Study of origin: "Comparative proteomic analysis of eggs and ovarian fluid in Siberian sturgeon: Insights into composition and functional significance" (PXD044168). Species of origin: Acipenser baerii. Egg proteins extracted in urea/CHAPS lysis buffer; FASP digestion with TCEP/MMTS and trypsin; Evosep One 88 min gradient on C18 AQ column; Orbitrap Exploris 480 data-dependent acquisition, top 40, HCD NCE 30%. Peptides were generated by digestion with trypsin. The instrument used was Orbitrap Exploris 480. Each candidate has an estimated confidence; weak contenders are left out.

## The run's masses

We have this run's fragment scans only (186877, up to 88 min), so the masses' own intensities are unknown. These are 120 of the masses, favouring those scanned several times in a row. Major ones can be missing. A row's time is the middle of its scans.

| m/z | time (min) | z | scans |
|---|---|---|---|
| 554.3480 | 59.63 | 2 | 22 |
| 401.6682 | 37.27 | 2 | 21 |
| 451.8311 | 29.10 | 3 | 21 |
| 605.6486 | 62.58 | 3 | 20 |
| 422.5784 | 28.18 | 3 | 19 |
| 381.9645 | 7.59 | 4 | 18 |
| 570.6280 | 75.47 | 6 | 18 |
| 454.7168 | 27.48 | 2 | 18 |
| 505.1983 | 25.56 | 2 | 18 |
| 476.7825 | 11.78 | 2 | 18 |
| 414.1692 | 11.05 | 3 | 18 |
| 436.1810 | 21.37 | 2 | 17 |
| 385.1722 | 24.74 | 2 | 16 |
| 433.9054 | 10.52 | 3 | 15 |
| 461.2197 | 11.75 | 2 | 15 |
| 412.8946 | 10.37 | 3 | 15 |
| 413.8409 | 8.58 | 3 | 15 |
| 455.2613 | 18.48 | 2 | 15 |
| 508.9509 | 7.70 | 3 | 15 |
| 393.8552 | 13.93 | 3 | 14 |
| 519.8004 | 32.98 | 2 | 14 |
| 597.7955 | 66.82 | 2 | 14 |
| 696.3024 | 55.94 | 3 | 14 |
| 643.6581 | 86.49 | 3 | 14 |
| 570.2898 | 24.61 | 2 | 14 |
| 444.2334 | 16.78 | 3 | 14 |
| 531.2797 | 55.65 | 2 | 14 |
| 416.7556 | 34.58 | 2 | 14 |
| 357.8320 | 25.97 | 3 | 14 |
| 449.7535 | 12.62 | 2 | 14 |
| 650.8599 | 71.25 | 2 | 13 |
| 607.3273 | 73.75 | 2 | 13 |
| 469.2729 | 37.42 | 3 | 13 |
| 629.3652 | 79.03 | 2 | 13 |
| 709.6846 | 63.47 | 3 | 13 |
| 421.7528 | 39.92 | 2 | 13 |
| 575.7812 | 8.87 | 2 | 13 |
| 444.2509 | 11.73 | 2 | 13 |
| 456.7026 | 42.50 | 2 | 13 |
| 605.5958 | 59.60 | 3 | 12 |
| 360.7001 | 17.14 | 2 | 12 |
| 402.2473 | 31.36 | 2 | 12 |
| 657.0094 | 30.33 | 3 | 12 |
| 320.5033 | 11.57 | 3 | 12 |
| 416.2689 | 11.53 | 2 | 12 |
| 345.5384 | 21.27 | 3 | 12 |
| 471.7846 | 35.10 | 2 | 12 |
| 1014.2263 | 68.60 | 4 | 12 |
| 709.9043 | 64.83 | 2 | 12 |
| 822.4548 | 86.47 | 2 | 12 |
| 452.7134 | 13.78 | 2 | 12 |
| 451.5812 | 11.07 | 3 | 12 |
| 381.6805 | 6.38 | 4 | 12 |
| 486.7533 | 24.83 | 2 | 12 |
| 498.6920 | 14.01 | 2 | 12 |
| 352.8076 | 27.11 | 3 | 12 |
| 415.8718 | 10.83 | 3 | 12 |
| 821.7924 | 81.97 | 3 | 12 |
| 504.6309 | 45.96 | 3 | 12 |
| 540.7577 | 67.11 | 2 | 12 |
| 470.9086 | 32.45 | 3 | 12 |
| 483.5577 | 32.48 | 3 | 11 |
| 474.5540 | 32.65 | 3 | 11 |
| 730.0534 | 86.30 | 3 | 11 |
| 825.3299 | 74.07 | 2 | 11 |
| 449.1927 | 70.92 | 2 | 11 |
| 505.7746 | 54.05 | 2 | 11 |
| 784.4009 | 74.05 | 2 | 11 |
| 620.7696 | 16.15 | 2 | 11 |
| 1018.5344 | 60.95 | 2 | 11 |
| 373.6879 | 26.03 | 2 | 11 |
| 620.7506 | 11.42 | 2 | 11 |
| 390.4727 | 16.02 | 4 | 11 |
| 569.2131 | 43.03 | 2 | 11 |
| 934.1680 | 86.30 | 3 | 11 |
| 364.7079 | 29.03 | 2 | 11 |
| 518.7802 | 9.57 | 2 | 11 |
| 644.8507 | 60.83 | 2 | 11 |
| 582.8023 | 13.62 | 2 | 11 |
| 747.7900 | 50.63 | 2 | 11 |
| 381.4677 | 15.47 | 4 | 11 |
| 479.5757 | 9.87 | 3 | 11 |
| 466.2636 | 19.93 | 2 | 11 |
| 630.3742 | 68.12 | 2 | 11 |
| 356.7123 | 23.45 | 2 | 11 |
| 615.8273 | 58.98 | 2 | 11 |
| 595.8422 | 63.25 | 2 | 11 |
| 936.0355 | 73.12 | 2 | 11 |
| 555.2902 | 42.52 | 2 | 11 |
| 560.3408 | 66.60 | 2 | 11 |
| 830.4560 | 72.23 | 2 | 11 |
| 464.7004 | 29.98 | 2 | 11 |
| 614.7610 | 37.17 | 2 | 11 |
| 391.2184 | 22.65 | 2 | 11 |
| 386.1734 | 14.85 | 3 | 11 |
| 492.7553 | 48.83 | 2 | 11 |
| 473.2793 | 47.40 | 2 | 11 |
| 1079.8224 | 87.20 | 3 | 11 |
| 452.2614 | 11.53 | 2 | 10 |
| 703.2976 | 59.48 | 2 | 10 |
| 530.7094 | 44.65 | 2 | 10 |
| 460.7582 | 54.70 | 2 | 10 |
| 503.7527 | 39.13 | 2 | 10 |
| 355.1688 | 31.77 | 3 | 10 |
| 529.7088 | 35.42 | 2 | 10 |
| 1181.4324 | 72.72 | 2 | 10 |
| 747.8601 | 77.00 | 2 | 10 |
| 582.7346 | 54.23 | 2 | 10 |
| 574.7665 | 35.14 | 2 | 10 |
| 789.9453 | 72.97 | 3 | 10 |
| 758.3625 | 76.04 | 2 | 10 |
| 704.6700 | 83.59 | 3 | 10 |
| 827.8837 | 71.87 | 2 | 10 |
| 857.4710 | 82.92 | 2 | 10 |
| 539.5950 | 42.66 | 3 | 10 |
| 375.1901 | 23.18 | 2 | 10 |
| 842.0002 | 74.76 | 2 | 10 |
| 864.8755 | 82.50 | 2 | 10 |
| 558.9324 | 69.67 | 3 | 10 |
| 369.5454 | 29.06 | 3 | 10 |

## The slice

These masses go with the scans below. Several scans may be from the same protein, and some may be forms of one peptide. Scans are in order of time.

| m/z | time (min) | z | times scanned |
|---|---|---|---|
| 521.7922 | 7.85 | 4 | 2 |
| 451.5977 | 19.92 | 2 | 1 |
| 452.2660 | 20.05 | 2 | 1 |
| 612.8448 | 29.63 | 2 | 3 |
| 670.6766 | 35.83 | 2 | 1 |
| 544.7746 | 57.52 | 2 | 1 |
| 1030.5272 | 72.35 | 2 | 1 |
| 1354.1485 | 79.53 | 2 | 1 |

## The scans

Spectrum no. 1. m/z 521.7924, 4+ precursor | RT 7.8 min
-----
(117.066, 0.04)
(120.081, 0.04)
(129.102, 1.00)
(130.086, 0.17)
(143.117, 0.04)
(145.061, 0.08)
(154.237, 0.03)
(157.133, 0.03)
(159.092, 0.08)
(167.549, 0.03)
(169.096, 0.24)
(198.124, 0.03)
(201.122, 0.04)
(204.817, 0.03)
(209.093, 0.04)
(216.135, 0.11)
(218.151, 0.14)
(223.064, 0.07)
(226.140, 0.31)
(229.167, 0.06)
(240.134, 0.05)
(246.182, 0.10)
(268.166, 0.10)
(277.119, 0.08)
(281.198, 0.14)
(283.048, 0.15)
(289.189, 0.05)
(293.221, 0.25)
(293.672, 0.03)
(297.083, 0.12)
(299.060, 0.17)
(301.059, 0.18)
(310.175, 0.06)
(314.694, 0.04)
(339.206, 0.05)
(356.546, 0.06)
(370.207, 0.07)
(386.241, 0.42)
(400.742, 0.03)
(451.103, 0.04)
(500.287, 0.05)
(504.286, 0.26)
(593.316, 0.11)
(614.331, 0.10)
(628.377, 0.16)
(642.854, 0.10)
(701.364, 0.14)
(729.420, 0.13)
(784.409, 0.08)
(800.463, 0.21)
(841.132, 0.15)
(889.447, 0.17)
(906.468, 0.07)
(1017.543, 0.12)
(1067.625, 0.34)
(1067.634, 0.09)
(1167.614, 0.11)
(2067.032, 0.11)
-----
Top candidate: SGPKPFSTSKPAVATNKPAAK
Assignment confidence: confident
Interpreted peaks: {"117.066": "a2", "120.081": "imm F", "129.102": "y1-H2O", "130.086": "y1-NH3", "145.061": "b2", "169.096": "PA internal", "198.124": "SK-H2O internal", "201.122": "y2-NH3", "216.135": "SK internal", "218.151": "y2", "240.134": "PAA internal", "268.166": "PAV internal", "289.189": "y3", "314.694": "y6²⁺", "339.206": "PAVA internal", "356.546": "y11³⁺", "370.207": "b4", "386.241": "y4", "400.742": "y8²⁺", "593.316": "b12²⁺", "614.331": "b6", "628.377": "y6", "642.854": "b13²⁺", "701.364": "b7", "729.420": "y7", "784.409": "b8-H2O", "800.463": "y8", "889.447": "b9", "1017.543": "b10", "1067.625": "y11", "1167.614": "b12-H2O"}

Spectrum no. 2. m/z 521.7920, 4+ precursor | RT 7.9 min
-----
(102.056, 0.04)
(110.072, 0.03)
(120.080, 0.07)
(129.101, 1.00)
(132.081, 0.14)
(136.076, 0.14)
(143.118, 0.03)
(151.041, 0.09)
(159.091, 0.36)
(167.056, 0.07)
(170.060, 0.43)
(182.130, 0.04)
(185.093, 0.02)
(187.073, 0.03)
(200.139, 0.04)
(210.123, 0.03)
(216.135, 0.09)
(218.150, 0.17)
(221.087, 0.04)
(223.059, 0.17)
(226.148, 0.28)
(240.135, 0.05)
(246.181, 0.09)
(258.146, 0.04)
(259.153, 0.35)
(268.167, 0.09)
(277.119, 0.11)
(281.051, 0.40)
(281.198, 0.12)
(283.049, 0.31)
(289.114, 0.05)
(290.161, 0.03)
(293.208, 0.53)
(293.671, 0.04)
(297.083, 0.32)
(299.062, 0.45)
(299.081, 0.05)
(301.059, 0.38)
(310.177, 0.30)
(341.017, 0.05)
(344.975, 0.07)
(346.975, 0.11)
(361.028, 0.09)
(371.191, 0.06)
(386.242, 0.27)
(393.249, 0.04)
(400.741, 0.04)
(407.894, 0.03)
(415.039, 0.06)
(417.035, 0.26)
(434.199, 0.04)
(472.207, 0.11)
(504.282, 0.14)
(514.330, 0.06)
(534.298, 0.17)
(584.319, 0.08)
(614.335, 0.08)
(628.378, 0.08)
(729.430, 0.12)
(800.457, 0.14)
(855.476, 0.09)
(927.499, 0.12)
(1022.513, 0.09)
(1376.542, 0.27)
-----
Same precursor as scan 1 and at about the same time. Recurring here: that scan's b6, y2, y4, y6, y7, y8 and y8²⁺.
Top candidate: SGPKPFSTSKPAVATNKPAAK
Assignment confidence: probable
Interpreted peaks: {"120.080": "imm F", "129.101": "y1-H2O", "200.139": "y2-H2O", "218.150": "y2", "386.242": "y4", "400.741": "y8²⁺", "514.330": "y5", "584.319": "b12-H2O²⁺", "614.335": "b6", "628.378": "y6", "729.430": "y7", "800.457": "y8"}

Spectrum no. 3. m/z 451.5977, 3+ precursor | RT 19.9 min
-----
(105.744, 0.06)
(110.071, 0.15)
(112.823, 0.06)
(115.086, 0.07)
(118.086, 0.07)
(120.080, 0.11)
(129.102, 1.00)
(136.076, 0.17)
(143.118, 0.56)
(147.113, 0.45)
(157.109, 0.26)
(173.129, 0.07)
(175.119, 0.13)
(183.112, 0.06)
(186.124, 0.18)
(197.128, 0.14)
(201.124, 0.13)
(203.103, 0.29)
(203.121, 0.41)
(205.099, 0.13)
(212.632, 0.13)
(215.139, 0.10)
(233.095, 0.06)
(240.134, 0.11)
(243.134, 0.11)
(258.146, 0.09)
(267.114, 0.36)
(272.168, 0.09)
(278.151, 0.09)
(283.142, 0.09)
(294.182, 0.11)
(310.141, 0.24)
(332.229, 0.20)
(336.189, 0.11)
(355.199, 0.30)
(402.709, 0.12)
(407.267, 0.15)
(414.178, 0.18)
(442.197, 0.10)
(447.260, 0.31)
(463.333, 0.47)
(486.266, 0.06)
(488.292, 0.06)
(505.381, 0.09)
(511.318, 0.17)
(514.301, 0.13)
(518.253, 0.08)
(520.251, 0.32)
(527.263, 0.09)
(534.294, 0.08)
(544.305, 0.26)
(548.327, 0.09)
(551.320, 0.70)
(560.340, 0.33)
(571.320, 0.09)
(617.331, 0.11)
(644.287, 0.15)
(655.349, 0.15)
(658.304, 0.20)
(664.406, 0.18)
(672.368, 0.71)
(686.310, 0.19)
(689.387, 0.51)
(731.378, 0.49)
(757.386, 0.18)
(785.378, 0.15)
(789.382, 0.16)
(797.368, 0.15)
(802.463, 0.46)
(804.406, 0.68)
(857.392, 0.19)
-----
Top candidate: KEPPVLELDGKK
Assignment confidence: confident
Interpreted peaks: {"129.102": "y1-H2O", "147.113": "y1", "240.134": "b2-H2O", "258.146": "b2", "294.182": "PPV internal", "332.229": "y3", "336.189": "y6-H2O²⁺", "355.199": "b3", "407.267": "PPVL internal", "447.260": "y4", "534.294": "b5-NH3", "548.327": "y10²⁺", "551.320": "b5", "560.340": "y5", "664.406": "b6", "672.368": "y6-NH3", "689.387": "y6", "802.463": "y7"}

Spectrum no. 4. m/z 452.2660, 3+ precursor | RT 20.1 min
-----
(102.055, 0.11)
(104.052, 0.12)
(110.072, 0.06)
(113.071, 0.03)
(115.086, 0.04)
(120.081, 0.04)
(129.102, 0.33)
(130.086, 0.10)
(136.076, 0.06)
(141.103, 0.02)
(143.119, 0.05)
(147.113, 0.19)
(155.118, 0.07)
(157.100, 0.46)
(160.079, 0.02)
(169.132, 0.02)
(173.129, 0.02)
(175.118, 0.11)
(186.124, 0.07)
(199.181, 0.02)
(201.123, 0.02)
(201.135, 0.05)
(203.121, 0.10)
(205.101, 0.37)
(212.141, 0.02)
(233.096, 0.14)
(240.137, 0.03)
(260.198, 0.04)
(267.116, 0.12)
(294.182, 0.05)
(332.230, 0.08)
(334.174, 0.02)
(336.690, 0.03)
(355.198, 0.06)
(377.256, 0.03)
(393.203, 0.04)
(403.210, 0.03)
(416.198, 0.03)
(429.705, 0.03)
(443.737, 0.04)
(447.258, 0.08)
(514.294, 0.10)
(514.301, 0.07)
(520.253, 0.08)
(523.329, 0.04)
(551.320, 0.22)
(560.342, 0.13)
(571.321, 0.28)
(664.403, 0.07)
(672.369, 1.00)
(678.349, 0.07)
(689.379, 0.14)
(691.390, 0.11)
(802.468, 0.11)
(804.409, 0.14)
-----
Top candidate: KEPPVLELDGKK as its M+2 isotope
Assignment confidence: confident
Interpreted peaks: {"102.055": "imm E", "129.102": "y1-H2O", "130.086": "y1-NH3", "147.113": "y1", "240.137": "b2-H2O", "294.182": "PPV internal", "332.230": "y3", "355.198": "b3", "447.258": "y4", "523.329": "a5", "551.320": "b5", "560.342": "y5", "664.403": "b6", "689.379": "y6", "802.468": "y7"}

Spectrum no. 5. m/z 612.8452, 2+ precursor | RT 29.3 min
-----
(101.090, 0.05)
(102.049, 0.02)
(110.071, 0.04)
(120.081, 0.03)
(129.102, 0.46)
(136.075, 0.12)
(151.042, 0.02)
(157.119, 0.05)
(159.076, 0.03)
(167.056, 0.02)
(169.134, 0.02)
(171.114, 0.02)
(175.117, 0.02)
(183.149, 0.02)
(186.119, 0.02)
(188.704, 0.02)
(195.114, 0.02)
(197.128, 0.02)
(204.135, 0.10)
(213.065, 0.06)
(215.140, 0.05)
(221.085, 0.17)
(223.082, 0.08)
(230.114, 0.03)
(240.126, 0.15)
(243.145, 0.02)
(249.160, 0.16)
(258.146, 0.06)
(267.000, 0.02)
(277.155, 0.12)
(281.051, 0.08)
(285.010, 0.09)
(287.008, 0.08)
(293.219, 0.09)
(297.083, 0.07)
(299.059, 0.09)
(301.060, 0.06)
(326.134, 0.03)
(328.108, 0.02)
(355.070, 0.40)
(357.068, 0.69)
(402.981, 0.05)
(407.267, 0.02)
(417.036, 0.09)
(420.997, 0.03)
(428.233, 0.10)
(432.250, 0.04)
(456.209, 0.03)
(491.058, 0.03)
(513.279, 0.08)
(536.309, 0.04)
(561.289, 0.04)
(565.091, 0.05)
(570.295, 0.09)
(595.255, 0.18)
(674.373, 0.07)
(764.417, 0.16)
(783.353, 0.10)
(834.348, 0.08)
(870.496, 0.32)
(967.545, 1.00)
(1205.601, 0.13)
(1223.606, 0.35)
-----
Relative to scan 3, the neutral mass is about 128.10 Da lighter. Recurring here: that scan's b2. Moved by the same mass: that scan's y3 to 204.135 (y2 here), y5 to 432.250 (y4 here), y6 to 561.289 (y5 here), y7 to 674.373 (y6 here).
Top candidate: KEPPVLELDGK
Assignment confidence: confident
Interpreted peaks: {"129.102": "y1-H2O", "204.135": "y2", "258.146": "b2", "407.267": "PPVL internal", "432.250": "y4", "536.309": "PPVLE internal", "561.289": "y5", "674.373": "y6", "870.496": "y8", "967.545": "y9"}

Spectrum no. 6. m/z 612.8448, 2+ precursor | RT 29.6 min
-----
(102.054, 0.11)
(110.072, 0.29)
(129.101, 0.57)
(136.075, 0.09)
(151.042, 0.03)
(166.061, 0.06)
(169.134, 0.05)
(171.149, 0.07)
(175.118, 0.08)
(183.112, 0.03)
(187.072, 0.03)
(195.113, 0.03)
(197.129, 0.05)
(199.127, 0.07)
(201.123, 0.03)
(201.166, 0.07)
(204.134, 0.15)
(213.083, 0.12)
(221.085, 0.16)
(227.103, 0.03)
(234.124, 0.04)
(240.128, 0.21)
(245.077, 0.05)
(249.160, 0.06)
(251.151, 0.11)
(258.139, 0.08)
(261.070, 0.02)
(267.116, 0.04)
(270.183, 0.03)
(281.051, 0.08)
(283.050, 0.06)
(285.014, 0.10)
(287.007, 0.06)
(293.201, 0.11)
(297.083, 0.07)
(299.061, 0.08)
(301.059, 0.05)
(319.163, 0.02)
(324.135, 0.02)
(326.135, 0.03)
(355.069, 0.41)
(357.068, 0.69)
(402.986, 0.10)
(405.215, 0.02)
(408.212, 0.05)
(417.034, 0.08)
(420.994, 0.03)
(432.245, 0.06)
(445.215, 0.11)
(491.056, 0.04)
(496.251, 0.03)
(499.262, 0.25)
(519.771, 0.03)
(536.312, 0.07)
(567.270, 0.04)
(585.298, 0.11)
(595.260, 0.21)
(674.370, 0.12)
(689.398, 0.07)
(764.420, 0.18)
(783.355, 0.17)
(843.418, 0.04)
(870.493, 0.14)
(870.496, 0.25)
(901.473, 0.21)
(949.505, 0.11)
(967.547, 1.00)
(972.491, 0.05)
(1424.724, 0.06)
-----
Same precursor as scan 5 and at about the same time. Shared peaks include scan 5's y2, y4, y6, y8 and y9.
Top candidate: KEPPVLELDGK
Assignment confidence: confident
Interpreted peaks: {"102.054": "imm E", "129.101": "y1-H2O", "204.134": "y2", "319.163": "y3", "432.245": "y4", "674.370": "y6", "870.493": "y8", "967.547": "y9"}

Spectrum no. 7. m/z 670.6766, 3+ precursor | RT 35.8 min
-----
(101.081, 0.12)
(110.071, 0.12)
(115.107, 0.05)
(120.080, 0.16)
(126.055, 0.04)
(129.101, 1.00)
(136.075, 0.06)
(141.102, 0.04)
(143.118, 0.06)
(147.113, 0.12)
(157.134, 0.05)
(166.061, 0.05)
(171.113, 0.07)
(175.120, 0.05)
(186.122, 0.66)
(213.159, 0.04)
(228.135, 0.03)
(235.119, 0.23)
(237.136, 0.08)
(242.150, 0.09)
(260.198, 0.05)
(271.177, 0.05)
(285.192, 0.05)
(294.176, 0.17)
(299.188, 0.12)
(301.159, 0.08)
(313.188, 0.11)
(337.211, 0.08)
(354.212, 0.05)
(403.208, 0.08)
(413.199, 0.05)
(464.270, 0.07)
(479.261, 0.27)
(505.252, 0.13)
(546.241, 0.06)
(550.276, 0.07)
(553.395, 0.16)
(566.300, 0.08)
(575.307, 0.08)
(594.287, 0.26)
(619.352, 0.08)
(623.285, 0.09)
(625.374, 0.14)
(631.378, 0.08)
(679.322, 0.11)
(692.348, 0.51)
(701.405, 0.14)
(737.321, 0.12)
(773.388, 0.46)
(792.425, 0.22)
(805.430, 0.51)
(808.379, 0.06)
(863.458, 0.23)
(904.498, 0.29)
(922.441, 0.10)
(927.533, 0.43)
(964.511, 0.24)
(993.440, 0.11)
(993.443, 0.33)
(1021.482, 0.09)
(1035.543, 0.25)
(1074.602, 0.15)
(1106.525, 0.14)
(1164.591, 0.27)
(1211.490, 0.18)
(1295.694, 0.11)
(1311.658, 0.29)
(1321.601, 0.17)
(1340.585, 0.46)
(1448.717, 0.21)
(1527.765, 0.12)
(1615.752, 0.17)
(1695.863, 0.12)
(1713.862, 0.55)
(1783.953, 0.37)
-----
Top candidate: VEHQENAQGLVISDTELK
Assignment confidence: confident
Interpreted peaks: {"110.071": "imm H", "129.101": "y1-H2O", "147.113": "y1", "186.122": "y3-H2O²⁺", "237.136": "y4-NH3²⁺", "260.198": "y2", "594.287": "b11-H2O²⁺", "623.285": "b5", "692.348": "y6", "737.321": "b6", "805.430": "y7", "904.498": "y8", "993.440": "b9", "1074.602": "y10", "1106.525": "b10"}
Looks chimeric with: IGKPAPHFEATAVVDGQFK [z=3] - b2 171.113, y4 479.261, y7 792.425, y8 863.458, y9 964.511, y10 1035.543, y11 1164.591, y12 1311.658, y13 1448.717, y16 1713.862

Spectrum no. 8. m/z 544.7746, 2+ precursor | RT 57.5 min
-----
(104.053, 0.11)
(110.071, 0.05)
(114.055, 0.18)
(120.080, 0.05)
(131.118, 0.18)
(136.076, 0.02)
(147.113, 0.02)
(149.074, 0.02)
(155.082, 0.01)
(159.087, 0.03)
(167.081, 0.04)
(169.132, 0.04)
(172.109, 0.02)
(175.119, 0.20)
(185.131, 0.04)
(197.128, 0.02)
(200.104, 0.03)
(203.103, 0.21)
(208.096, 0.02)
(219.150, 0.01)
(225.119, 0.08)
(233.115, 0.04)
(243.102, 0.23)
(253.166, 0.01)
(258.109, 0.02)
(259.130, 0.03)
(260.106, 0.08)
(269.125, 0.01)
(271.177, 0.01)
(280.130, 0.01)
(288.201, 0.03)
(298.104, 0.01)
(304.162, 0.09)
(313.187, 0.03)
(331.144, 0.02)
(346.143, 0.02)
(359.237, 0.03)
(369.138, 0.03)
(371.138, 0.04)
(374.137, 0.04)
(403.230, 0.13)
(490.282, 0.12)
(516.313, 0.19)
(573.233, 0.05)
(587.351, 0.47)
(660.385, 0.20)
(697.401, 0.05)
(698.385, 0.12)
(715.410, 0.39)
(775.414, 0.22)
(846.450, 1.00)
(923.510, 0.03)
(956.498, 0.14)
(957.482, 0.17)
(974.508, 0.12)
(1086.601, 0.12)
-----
Top candidate: [+42.0106]-AEMQALVER
Assignment confidence: confident
Interpreted peaks: {"104.053": "imm M", "114.055": "b1", "172.109": "QA-CO internal", "175.119": "y1", "200.104": "QA internal", "260.106": "MQ internal", "304.162": "y2", "331.144": "MQA internal", "346.143": "a3", "374.137": "b3", "403.230": "y3", "516.313": "y4", "573.233": "b5", "587.351": "y5", "697.401": "y6-H2O", "698.385": "y6-NH3", "715.410": "y6", "846.450": "y7", "957.482": "y8-H2O"}
Looks chimeric with: IQADAVMALR [z=2] - y2 288.201, b3 313.187, y4 490.282, y6 660.385, y7 775.414, y9 974.508

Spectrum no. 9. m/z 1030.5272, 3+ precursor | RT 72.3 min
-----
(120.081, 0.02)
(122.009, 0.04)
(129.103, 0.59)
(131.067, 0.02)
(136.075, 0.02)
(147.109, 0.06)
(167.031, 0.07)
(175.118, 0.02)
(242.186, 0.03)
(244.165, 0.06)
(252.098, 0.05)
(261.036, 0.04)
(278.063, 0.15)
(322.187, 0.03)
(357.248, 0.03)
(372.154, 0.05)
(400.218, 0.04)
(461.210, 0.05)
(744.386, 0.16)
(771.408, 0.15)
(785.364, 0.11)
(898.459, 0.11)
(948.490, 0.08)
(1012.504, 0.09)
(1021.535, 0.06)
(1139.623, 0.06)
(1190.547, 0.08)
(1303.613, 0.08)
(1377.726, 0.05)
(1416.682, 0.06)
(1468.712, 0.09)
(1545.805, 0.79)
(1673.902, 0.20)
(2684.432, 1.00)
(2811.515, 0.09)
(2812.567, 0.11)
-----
Top candidate: C[+45.9877]QKPSESELAALLKPASTQIQQIQEFR
Assignment confidence: probable
Interpreted peaks: {"120.081": "imm F", "122.009": "a1", "175.118": "y1", "242.186": "LK internal", "261.036": "b2-NH3", "278.063": "b2", "322.187": "y2", "948.490": "y7", "1303.613": "b12", "1377.726": "y11", "1416.682": "b13", "1545.805": "y13", "1673.902": "y14", "2684.432": "y24", "2812.567": "y25"}

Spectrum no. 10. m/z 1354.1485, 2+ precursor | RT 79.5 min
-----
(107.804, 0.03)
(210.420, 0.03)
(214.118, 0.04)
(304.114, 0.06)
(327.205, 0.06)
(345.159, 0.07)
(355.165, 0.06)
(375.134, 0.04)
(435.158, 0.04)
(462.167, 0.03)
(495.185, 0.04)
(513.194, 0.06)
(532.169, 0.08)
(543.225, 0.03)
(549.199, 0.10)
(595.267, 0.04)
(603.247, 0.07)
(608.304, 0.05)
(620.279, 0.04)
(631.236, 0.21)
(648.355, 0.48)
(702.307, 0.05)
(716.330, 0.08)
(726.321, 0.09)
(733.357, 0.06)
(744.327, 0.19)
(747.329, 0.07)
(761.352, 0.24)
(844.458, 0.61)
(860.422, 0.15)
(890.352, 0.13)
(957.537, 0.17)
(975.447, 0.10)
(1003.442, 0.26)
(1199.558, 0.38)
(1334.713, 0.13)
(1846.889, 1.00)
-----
Top candidate: SSEMNVLVPGEGGDFTELPVPEQFK as its M+1 isotope
Assignment confidence: probable
Interpreted peaks: {"214.118": "NV internal", "304.114": "b3", "327.205": "NVL internal", "345.159": "MNV internal", "355.165": "PEQ internal", "375.134": "EMN internal", "435.158": "b4", "462.167": "SEMN internal", "513.194": "PGEGGD internal", "532.169": "b5-NH3", "549.199": "b5", "631.236": "b6-NH3", "733.357": "a7", "744.327": "b7-NH3", "761.352": "b7", "844.458": "y7", "860.422": "b8", "957.537": "y8", "1334.713": "y11", "1846.889": "y17"}

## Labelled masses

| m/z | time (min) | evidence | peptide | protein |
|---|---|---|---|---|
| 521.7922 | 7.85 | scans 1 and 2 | SGPKPFSTSKPAVATNKPAAK | Adenylyl cyclase-associated protein (A0A444UYF2) |
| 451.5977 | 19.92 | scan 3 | KEPPVLELDGKK | Adenylyl cyclase-associated protein (A0A444UYF2) |
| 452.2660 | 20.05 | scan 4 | KEPPVLELDGKK as its M+2 isotope | Adenylyl cyclase-associated protein (A0A444UYF2) |
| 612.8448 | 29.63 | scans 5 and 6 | KEPPVLELDGK | Adenylyl cyclase-associated protein (A0A444UYF2) |
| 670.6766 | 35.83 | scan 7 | VEHQENAQGLVISDTELK | Adenylyl cyclase-associated protein (A0A444UYF2) |
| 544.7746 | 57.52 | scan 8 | [+42.0106]-AEMQALVER | Adenylyl cyclase-associated protein (A0A444UYF2) |
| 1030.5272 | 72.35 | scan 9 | C[+45.9877]QKPSESELAALLKPASTQIQQIQEFR | Adenylyl cyclase-associated protein (A0A444UYF2) |
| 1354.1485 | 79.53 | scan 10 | SSEMNVLVPGEGGDFTELPVPEQFK as its M+1 isotope | Adenylyl cyclase-associated protein (A0A444UYF2) |

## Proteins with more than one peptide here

- Scans 1, 2, 3, 4, 5, 6, 7, 8, 9 and 10: 7 peptides of Adenylyl cyclase-associated protein (EOD39_19378, A0A444UYF2, Acipenser ruthenus). These scans cover residues 461-469, 550-576, 739-771, 774-791 and 877-901 of its 918 residues.